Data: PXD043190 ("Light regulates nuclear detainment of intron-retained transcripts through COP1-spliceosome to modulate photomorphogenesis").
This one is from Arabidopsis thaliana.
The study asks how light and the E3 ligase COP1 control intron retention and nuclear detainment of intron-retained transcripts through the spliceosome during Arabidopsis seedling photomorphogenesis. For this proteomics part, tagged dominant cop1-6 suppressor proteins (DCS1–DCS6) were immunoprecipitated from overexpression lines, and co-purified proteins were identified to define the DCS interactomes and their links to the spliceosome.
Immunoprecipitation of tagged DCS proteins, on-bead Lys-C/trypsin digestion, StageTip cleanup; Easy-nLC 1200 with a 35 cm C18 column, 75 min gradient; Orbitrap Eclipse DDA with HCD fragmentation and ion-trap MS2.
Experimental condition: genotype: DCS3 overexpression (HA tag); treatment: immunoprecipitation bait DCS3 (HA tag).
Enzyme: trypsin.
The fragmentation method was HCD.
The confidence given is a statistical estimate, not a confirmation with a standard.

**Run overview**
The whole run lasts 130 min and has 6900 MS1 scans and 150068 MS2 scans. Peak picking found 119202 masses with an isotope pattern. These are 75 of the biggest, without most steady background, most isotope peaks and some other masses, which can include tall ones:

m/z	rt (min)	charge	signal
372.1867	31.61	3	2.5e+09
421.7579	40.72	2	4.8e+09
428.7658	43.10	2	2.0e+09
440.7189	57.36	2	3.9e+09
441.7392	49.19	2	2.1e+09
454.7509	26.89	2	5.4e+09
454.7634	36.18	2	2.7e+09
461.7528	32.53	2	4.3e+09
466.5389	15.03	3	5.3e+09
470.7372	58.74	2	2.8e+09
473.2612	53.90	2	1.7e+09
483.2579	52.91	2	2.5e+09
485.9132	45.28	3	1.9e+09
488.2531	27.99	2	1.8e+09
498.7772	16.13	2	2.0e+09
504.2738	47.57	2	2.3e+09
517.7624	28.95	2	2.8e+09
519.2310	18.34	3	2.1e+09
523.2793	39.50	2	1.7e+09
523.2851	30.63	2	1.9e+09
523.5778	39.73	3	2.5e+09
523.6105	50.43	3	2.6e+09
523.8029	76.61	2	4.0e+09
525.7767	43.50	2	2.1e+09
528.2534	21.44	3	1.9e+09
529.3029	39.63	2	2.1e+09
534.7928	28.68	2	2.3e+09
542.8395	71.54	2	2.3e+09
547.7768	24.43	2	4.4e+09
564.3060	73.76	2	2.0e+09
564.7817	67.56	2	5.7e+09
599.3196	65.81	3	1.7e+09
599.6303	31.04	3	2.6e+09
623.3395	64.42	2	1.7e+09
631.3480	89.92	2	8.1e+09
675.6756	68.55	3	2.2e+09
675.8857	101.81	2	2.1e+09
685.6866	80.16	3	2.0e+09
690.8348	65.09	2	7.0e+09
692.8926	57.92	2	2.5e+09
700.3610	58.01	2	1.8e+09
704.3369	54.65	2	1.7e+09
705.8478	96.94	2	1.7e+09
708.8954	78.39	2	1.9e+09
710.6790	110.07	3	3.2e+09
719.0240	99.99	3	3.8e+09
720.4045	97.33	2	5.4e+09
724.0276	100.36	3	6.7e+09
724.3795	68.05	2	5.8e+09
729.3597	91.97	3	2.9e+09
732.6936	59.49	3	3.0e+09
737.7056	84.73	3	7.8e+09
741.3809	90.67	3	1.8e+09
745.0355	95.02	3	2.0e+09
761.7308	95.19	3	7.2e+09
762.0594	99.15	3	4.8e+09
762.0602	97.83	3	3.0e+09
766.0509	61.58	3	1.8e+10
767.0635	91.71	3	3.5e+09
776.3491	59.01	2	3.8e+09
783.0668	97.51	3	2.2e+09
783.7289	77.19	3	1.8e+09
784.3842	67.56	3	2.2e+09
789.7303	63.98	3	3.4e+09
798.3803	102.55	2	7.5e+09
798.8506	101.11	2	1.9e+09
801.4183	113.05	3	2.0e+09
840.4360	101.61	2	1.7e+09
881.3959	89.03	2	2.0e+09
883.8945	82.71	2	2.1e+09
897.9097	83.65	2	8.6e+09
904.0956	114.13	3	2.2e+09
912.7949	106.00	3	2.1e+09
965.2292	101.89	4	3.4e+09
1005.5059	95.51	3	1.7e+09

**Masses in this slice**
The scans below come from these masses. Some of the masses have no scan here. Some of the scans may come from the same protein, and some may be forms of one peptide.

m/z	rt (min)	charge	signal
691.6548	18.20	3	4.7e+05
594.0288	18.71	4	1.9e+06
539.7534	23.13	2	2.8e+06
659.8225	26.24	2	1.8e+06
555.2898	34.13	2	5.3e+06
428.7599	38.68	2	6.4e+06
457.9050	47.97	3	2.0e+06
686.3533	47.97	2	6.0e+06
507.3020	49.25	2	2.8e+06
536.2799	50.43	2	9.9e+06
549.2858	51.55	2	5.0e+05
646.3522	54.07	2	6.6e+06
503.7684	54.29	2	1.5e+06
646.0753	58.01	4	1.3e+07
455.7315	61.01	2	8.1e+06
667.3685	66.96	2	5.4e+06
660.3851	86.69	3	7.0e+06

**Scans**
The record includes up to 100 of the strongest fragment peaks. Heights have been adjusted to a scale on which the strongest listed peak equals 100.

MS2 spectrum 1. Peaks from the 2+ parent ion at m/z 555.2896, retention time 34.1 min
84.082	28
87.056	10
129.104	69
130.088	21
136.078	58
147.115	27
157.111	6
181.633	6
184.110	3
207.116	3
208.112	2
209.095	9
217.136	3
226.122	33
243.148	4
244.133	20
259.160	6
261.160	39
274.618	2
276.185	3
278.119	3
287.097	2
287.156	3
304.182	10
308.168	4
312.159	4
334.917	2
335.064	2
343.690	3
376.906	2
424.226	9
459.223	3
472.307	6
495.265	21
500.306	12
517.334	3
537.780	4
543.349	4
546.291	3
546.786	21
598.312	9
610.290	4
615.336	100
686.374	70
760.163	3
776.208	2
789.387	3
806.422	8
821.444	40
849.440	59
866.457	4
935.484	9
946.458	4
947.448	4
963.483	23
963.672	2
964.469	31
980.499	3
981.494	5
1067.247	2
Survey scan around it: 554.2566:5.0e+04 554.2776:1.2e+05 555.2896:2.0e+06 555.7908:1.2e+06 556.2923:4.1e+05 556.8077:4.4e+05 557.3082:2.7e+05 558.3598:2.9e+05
Annotation:
ion	m/z
imm K-NH3	84.08
imm N	87.06
y1-H2O	129.10
y1-NH3	130.09
imm Y	136.08
y1	147.12
y2-H2O	243.15
y2-NH3	244.13
y2	261.16
a2	276.19
int(YN)	278.12
b2-NH3	287.16
b2	304.18
b5++	308.17
int(PVD)	312.16
b6++	343.69
y3	424.23
a4	472.31
y4	495.27
b4	500.31
prec-H2O++	546.29
prec-NH3++	546.79
b5-NH3	598.31
y5	610.29
b5	615.34
b6	686.37
y7-NH3	789.39
y7	806.42
a7	821.44
b7	849.44
y8-H2O	935.48
b8-NH3	946.46
b8	963.48
Ranking:
1. RFPVDAYNK | 99%
From: L-galactono-1,4-lactone dehydrogenase, mitochondrial (GLDH, Q9SU56)

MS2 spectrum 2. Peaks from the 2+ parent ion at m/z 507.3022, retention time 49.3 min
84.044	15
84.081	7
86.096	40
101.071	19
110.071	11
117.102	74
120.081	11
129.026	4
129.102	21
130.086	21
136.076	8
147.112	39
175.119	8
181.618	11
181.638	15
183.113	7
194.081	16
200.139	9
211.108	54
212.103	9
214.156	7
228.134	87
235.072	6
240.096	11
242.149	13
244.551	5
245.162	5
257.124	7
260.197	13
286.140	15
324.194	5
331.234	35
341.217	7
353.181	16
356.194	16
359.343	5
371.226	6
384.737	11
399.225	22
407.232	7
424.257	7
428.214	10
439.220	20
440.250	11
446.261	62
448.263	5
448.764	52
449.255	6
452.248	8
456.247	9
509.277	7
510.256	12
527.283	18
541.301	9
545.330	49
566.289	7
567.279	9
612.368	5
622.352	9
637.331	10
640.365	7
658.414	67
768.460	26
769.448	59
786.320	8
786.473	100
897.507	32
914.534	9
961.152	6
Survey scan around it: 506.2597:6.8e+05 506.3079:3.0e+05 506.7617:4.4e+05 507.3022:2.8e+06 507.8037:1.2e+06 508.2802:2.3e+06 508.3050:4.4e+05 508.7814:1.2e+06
Annotation:
ion	m/z
imm Q-NH3	84.04
imm K-NH3	84.08
imm L/I	86.10
imm Q	101.07
y1-H2O	129.10
y1-NH3	130.09
y1	147.11
a2	200.14
b2-NH3	211.11
int(QL-CO)	214.16
b2	228.13
int(QL)	242.15
int(QQ)	257.12
y2	260.20
int(VDA)	286.14
y3	331.23
int(QLV)	341.22
b3	356.19
y7-H2O++	384.74
int(LVDA)	399.23
y4	446.26
y8-H2O++	448.76
y8-NH3++	449.26
b4-NH3	452.25
int(QLVD)	456.25
y5	545.33
y6	658.41
y7-H2O	768.46
y7-NH3	769.45
y7	786.47
y8-NH3	897.51
y8	914.53
Ranking:
1. VQQLVDAIK | 99%
From: L-galactono-1,4-lactone dehydrogenase, mitochondrial (GLDH, Q9SU56)

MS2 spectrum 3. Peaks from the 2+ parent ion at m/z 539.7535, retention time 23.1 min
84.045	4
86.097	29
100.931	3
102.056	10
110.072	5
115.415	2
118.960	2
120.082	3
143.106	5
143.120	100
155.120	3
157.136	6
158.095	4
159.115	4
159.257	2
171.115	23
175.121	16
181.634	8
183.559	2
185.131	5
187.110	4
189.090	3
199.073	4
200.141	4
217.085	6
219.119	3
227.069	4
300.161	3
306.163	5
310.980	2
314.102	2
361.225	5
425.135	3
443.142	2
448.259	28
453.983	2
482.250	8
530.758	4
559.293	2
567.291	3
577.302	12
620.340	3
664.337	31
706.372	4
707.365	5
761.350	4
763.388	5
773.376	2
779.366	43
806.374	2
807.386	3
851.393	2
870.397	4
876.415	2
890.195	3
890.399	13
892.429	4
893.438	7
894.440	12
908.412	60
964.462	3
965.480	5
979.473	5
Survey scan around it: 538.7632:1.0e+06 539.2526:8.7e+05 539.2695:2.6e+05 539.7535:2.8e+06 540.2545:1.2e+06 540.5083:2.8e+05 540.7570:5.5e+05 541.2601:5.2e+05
Annotation:
ion	m/z
imm E-H2O	84.05
imm L/I	86.10
imm E	102.06
a2	143.12
y1-NH3	158.10
int(SV-CO)	159.12
b2	171.12
y1	175.12
int(SV)	187.11
int(SE-CO)	189.09
int(SE-H2O)	199.07
int(SE)	217.09
b3	300.16
y3	361.23
y4	448.26
prec-H2O++	530.76
y5-H2O	559.29
y5	577.30
y6	664.34
y7-H2O	761.35
y7	779.37
y8-H2O	890.40
y8	908.41
Ranking:
1. GIEDSESSVR | 99%
From: Protein SWEETIE (SWEETIE, F4HRS2)

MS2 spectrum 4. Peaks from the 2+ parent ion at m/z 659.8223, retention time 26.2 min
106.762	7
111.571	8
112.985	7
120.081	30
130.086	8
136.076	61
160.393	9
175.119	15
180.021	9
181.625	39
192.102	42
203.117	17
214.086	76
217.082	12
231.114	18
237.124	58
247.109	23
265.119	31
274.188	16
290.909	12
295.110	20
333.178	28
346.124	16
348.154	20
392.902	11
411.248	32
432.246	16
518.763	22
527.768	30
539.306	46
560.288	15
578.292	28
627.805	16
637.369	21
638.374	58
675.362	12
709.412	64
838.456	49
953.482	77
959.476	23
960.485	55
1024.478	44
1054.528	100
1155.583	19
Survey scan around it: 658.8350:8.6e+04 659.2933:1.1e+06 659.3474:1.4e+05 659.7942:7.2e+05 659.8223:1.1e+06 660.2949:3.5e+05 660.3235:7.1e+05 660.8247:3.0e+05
Annotation:
ion	m/z
imm Y	136.08
y1	175.12
int(TD)	217.08
a2	237.12
b2-H2O	247.11
b2	265.12
y2	274.19
int(TDE)	346.12
b3-H2O	348.15
y3	411.25
y9-H2O++	518.76
y9++	527.77
y4	539.31
y10++	578.29
y5	638.37
y6	709.41
y7	838.46
y8	953.48
y9	1054.53
y10	1155.58
Ranking:
1. YTTDEAVQHVR | 99%
From: L-galactono-1,4-lactone dehydrogenase, mitochondrial (GLDH, Q9SU56)

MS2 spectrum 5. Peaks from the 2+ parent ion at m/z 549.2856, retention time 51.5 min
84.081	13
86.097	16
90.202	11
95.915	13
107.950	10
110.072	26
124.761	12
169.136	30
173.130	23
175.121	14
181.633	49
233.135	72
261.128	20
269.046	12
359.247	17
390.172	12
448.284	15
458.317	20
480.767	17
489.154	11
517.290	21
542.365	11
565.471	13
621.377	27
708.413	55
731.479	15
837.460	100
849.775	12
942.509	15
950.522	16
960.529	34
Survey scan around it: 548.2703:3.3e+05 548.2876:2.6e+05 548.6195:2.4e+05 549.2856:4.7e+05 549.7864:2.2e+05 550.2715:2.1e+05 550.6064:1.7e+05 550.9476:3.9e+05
Annotation:
ion	m/z
imm L/I	86.10
y1	175.12
a2	233.14
b2	261.13
y3	359.25
b3	390.17
y4	458.32
prec-CH4SO++	517.29
y5	621.38
y6	708.41
y7	837.46
y8	950.52
Ranking:
1. M(ox)LESYVIAR | 99%
From: Probable histone-arginine methyltransferase 1.3 (PRMT13, Q84W92)

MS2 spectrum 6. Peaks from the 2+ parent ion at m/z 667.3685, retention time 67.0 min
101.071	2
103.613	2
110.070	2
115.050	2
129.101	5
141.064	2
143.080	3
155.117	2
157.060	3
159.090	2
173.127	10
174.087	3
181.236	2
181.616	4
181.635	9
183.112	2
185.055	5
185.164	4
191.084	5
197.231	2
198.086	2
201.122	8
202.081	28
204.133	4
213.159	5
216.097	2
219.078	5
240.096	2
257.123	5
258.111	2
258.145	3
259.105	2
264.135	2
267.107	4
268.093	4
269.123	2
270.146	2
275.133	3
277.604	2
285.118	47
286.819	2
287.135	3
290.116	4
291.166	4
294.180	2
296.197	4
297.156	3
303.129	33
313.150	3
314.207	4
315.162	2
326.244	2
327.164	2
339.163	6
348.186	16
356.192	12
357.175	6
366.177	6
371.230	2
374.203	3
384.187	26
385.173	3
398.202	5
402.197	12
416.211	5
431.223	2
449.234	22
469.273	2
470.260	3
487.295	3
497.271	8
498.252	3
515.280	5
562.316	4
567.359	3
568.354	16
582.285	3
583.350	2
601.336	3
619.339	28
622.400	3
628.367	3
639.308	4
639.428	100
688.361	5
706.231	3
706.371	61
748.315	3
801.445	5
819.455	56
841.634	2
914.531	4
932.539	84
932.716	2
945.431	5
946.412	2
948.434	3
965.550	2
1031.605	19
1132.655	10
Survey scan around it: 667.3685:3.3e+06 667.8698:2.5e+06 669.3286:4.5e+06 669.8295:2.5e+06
Annotation:
ion	m/z
y1-H2O	129.10
int(TV-CO)	173.13
a2	174.09
int(TV-H2O)	183.11
b2-NH3	185.06
int(VL-CO)	185.16
int(NT-H2O)	198.09
int(TV)	201.12
b2	202.08
y2	204.13
int(VL)	213.16
int(NT)	216.10
int(LSG)	258.15
a3	275.13
b3-H2O	285.12
y3	291.17
int(TVL-H2O)	296.20
b3	303.13
int(TVL)	314.21
int(VLL)	326.24
y4	348.19
int(LLSG)	371.23
a4	374.20
b4-H2O	384.19
b4-NH3	385.17
b4	402.20
y5-H2O	431.22
y5	449.23
b5-H2O	497.27
b5-NH3	498.25
b5	515.28
y6	562.32
y7	619.34
b6	628.37
y8-H2O	688.36
y8	706.37
y9-H2O	801.45
y9	819.46
y10-H2O	914.53
y10	932.54
y11	1031.61
y12	1132.66
Ranking:
1. SNTVLLSGLTGSGK | 99%
From: Signal recognition particle receptor subunit beta (C24_LOCUS21274, A0A5S9Y1P0)

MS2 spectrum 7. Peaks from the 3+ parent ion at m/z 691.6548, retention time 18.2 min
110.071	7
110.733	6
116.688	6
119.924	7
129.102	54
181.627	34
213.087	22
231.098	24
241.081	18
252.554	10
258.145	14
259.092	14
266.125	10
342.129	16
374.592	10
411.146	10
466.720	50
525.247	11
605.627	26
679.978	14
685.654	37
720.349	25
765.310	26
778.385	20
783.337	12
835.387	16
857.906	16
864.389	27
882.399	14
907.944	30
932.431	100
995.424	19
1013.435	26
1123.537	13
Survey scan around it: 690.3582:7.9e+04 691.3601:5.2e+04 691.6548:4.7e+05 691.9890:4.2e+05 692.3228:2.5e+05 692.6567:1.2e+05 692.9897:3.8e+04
Annotation:
ion	m/z
imm H	110.07
y1-H2O	129.10
int(PD)	213.09
a2	231.10
b2-H2O	241.08
y2-NH3	258.15
b2	259.09
int(HQ)	266.13
b3-H2O	342.13
y8++	466.72
y16+++	605.63
prec-H2O+++	685.65
y6	720.35
b7-H2O	765.31
y13++	778.39
b7	783.34
y7	835.39
b8-H2O	864.39
b8	882.40
y16++	907.94
y8	932.43
b9-H2O	995.42
b9	1013.44
b10-H2O	1123.54
Ranking:
1. EETSAHQVMKPDESTQQK | 90%
From: Dihydrolipoyllysine-residue acetyltransferase component 1 of pyruvate dehydrogenase complex, mitochondrial (LTA3, Q0WQF7)

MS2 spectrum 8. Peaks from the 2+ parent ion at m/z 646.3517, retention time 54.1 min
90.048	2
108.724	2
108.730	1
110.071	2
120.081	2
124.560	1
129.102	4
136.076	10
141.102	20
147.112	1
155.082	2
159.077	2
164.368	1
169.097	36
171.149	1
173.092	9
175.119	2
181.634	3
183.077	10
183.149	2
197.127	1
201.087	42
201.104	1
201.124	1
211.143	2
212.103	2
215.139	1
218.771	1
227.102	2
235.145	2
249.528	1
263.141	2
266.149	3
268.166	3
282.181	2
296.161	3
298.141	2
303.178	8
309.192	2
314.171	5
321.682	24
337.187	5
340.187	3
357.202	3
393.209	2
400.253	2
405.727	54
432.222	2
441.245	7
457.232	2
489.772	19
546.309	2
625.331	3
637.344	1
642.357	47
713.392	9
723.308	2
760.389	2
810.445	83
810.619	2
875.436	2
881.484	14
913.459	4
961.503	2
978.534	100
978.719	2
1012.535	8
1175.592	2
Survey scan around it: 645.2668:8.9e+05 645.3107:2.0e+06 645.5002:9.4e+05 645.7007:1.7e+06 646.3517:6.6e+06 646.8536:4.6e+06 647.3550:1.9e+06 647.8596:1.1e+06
Annotation:
ion	m/z
int(PA-CO)	141.10
int(PA)	169.10
a2	173.09
y1	175.12
b2-H2O	183.08
int(IP-CO)	183.15
b2	201.09
int(IP)	211.14
int(PAP)	266.15
int(AIP)	282.18
b3-H2O	296.16
y2	303.18
b3	314.17
int(PAPA)	337.19
int(PIE)	340.19
y6++	357.20
b4-H2O	393.21
y7++	405.73
y3	432.22
y8++	441.25
y9++	489.77
y10++	546.31
y5-NH3	625.33
prec-H2O++	637.34
y5	642.36
y6	713.39
y7	810.45
y8	881.48
y9-NH3	961.50
y9	978.53
Ranking:
1. EAIPAPAPIEQR | 99%
From: L-galactono-1,4-lactone dehydrogenase, mitochondrial (GLDH, Q9SU56)

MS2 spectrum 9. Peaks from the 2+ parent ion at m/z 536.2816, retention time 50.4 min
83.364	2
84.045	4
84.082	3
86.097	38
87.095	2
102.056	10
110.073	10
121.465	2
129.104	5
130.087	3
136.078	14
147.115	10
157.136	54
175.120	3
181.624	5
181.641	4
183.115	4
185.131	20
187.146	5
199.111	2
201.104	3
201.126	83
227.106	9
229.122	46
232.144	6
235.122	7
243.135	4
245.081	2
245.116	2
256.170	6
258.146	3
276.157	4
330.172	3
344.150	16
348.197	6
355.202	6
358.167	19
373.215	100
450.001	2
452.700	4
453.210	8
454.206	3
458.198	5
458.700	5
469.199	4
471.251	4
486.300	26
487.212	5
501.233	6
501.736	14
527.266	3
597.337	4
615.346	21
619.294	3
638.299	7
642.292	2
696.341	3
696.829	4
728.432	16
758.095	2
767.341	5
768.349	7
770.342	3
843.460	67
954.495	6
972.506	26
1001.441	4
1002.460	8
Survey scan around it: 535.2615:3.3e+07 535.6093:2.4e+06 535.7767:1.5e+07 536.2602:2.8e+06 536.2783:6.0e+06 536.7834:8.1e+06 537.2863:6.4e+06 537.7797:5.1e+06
Annotation:
ion	m/z
imm E-H2O	84.05
imm K-NH3	84.08
imm L/I	86.10
imm E	102.06
y1-H2O	129.10
y1-NH3	130.09
y1	147.12
int(PE-CO)	199.11
a2	201.13
int(PE)	227.11
b2	229.12
int(ED)	245.08
y2-H2O	258.15
y2	276.16
b3	344.15
y3-H2O	355.20
int(EDI)	358.17
y3	373.22
int(DIEL)	471.25
y4	486.30
int(EDIE)	487.21
y5-H2O	597.34
y5	615.35
y6	728.43
y7	843.46
y8-H2O	954.50
y8	972.51
Ranking:
1. VEDIELPEK | 99%
From: Probable histone-arginine methyltransferase 1.3 (PRMT13, Q84W92)

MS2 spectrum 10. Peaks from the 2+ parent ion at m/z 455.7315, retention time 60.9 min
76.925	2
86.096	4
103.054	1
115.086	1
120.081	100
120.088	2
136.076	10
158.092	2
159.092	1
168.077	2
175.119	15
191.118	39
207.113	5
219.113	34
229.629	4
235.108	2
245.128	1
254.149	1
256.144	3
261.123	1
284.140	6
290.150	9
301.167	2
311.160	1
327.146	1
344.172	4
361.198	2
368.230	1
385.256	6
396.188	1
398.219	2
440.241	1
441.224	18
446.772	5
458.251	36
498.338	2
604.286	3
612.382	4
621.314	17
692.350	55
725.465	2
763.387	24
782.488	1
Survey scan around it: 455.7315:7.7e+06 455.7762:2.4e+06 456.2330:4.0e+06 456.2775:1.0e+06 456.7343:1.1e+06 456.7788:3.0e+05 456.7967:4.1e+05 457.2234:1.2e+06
Annotation:
ion	m/z
imm F	120.08
imm Y	136.08
y1-NH3	158.09
imm W	159.09
y1	175.12
a2	191.12
int(AY-CO)	207.11
b2	219.11
int(AY)	235.11
int(PW-CO)	256.14
int(YP)	261.12
int(PW)	284.14
b3	290.15
y4++	311.16
y2-NH3	344.17
y2	361.20
y3-H2O	440.24
y3-NH3	441.22
y3	458.25
y4-NH3	604.29
y4	621.31
y5	692.35
y6	763.39
Ranking:
1. FAAYPWR | 99%
From: Pyridoxal reductase, chloroplastic (PLR1, Q56Y42)

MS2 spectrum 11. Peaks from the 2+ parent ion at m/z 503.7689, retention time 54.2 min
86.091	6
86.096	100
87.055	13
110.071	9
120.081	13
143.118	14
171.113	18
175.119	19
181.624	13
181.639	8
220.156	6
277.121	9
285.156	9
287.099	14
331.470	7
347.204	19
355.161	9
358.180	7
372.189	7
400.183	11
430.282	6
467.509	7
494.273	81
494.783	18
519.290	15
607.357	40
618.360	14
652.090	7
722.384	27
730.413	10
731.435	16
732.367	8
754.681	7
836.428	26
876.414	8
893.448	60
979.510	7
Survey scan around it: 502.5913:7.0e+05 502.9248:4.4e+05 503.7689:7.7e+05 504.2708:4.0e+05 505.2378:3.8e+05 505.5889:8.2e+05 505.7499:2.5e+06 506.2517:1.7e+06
Annotation:
ion	m/z
imm L/I	86.10
imm N	87.06
imm F	120.08
a2	143.12
b2	171.11
y1	175.12
b3	285.16
int(GND)	287.10
y3	347.20
a4	372.19
b4	400.18
y4	494.27
y5	607.36
y6	722.38
y7	836.43
y8-NH3	876.41
y8	893.45
Ranking:
1. LGNDIFTAR | 99%
From: Protein SWEETIE (SWEETIE, F4HRS2)

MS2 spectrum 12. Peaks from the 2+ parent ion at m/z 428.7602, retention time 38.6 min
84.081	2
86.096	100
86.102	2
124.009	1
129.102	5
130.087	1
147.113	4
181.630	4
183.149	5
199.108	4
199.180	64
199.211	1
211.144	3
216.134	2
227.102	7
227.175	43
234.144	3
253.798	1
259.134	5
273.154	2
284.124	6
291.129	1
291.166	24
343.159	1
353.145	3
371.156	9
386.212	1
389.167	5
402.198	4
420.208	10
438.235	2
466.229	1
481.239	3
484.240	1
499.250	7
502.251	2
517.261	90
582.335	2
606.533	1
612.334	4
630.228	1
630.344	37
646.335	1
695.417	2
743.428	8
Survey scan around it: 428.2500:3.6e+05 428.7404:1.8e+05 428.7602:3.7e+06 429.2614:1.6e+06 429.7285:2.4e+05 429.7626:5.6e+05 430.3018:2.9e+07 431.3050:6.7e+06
Annotation:
ion	m/z
imm K-NH3	84.08
imm L/I	86.10
y1-H2O	129.10
y1-NH3	130.09
y1	147.11
int(IP-CO)	183.15
int(PE-CO)	199.11
a2	199.18
int(IP)	211.14
y2-H2O	216.13
int(PE)	227.10
b2	227.18
y2	234.14
y5++	259.13
y3-H2O	273.15
int(PEG)	284.12
y3	291.17
int(PEGS)	371.16
y4-H2O	402.20
y4	420.21
y5-H2O	499.25
y5	517.26
y6-H2O	612.33
y6	630.34
y7	743.43
Ranking:
1. ILIPEGSK | 99%
From: Dihydrolipoyllysine-residue acetyltransferase component 1 of pyruvate dehydrogenase complex, mitochondrial (LTA3, Q0WQF7)

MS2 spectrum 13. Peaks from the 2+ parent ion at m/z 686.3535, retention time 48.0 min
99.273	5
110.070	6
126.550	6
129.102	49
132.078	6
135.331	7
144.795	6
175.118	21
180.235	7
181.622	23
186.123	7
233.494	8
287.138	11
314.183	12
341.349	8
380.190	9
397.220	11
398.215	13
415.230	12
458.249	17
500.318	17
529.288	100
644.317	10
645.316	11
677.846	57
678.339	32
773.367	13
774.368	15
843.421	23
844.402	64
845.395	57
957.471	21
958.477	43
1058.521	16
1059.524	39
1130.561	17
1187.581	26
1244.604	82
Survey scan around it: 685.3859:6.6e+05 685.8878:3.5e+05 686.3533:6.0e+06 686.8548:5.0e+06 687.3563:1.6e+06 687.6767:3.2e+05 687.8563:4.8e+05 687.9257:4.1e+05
Annotation:
ion	m/z
y1	175.12
b2	186.12
b4	314.18
b5-H2O	397.22
b5	415.23
y3	458.25
y4	529.29
y5	644.32
prec-NH3++	677.85
y6	773.37
b9	843.42
y7	844.40
y8	957.47
y9	1058.52
Ranking:
1. KGGATLAEDAPWR | 99%
From: hypothetical protein (At2g36835, A0A178VTC0)

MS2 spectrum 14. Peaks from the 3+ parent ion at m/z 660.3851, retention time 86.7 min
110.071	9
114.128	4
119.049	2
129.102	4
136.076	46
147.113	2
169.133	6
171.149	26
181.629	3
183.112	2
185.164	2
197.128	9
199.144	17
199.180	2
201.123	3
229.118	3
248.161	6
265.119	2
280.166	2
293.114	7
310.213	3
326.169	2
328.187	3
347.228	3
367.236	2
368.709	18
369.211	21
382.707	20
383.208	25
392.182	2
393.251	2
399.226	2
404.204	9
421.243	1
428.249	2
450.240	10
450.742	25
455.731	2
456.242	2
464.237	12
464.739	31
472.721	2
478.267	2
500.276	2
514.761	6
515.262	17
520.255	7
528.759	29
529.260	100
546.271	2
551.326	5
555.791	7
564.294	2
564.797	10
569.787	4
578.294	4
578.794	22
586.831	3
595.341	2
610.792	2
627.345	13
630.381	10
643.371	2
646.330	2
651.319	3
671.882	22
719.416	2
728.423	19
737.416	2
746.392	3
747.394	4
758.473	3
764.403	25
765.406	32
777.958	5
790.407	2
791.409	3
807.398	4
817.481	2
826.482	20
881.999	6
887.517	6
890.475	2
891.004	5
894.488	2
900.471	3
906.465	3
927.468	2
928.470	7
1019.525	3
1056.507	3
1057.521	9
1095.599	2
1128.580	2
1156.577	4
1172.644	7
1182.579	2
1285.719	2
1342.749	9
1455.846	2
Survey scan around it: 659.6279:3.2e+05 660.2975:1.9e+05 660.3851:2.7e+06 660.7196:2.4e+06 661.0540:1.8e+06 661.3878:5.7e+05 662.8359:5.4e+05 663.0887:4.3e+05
Annotation:
ion	m/z
y1-H2O	129.10
y1	147.11
a2	171.15
b2	199.14
y2	248.16
int(PVI)	310.21
int(VEP)	326.17
b3	328.19
y3	347.23
int(PVIG)	367.24
int(IGLD)	399.23
int(GIEK)	428.25
y16+++	551.33
y11++	586.83
int(PVIGLD)	595.34
y6	630.38
y12++	643.37
y13++	671.88
y14-H2O++	719.42
y14++	728.42
y7	758.47
y15++	777.96
y16-H2O++	817.48
y16++	826.48
y17-H2O++	882.00
y8	887.52
y17++	891.00
y11	1172.64
y13	1342.75
y14	1455.85
Ranking:
1. VVEPVIGLDGIEKPSVVTK | 99%
From: Dihydrolipoyllysine-residue acetyltransferase component 1 of pyruvate dehydrogenase complex, mitochondrial (LTA3, Q0WQF7)

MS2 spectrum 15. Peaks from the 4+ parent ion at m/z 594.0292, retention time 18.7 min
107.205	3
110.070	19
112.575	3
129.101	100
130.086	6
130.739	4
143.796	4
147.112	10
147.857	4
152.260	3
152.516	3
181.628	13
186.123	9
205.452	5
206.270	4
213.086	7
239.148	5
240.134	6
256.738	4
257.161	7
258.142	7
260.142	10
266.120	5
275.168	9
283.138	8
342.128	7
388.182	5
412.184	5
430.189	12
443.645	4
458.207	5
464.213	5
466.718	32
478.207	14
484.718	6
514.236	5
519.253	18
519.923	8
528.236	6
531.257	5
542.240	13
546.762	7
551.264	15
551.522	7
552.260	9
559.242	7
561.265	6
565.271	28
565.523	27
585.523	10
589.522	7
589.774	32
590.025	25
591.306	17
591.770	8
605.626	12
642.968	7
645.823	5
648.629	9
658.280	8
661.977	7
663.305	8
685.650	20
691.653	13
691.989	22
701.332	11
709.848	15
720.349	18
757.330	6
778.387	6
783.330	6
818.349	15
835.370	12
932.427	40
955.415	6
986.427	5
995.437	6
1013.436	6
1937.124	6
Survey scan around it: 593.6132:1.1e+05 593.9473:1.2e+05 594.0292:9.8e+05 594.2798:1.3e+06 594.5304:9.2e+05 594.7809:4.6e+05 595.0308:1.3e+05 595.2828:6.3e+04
Relative to scan 7, the neutral mass is about 300.15 Da heavier. The peaks in common include scan 7's y6, y7, y8, y8++ and y16+++.
Annotation:
ion	m/z
imm H	110.07
y1-H2O	129.10
y1-NH3	130.09
y1	147.11
int(GK)	186.12
int(PD)	213.09
y2-H2O	257.16
y2-NH3	258.14
int(MK)	260.14
y2	275.17
b3-H2O	283.14
int(PDE)	342.13
b4-H2O	412.18
b4	430.19
y8-NH3++	458.21
y8++	466.72
b9++	478.21
y13+++	519.25
b10++	542.24
y20++++	565.27
y20++++ M+1	565.52
prec-H2O++++	589.52
prec-NH3++++	589.77
prec-NH3++++ M+1	590.03
y5	591.31
b11++	591.77
y16+++	605.63
y11++	645.82
y18+++	691.65
y18+++ M+1	691.99
y12-NH3++	701.33
y12++	709.85
y6	720.35
b8	818.35
y7	835.37
y8	932.43
b9	955.42
Ranking:
1. DGKEETSAHQVMKPDESTQQK | 99%
From: Dihydrolipoyllysine-residue acetyltransferase component 1 of pyruvate dehydrogenase complex, mitochondrial (LTA3, Q0WQF7)

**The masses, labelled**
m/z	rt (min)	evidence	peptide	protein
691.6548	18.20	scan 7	EETSAHQVMKPDESTQQK	LTA3
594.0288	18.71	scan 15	DGKEETSAHQVMKPDESTQQK	LTA3
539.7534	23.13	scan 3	GIEDSESSVR	SWEETIE
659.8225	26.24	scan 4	YTTDEAVQHVR	GLDH
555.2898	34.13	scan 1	RFPVDAYNK	GLDH
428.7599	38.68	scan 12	ILIPEGSK	LTA3
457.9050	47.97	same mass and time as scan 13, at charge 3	KGGATLAEDAPWR	hypothetical protein (A0A178VTC0)
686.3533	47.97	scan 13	KGGATLAEDAPWR	hypothetical protein (A0A178VTC0)
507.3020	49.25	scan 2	VQQLVDAIK	GLDH
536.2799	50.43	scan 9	VEDIELPEK	PRMT13
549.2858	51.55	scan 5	M(ox)LESYVIAR	PRMT13
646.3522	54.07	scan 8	EAIPAPAPIEQR	GLDH
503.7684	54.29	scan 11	LGNDIFTAR	SWEETIE
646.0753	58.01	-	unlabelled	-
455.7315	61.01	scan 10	FAAYPWR	PLR1
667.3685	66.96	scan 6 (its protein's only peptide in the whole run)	SNTVLLSGLTGSGK	Signal recognition particle receptor subunit beta (A0A5S9Y1P0) (rests on one peptide)
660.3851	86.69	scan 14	VVEPVIGLDGIEKPSVVTK	LTA3

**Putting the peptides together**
- Scans 1, 2, 4 and 8: 4 peptides of L-galactono-1,4-lactone dehydrogenase, mitochondrial (GLDH, Q9SU56). These scans cover residues 195-203, 350-360, 477-488 and 576-584 of its 610 residues.
- Scans 3 and 11: 2 peptides of Protein SWEETIE (SWEETIE, F4HRS2). These scans cover residues 240-249 and 855-863 of its 2222 residues.
- Scans 5 and 9: 2 peptides of Probable histone-arginine methyltransferase 1.3 (PRMT13, Q84W92). These scans cover residues 242-250 and 268-276 of its 535 residues.
- Scans 7, 12, 14 and 15: 4 peptides of Dihydrolipoyllysine-residue acetyltransferase component 1 of pyruvate dehydrogenase complex, mitochondrial (LTA3, Q0WQF7). These scans cover residues 179-199, 269-276 and 583-601 of its 637 residues.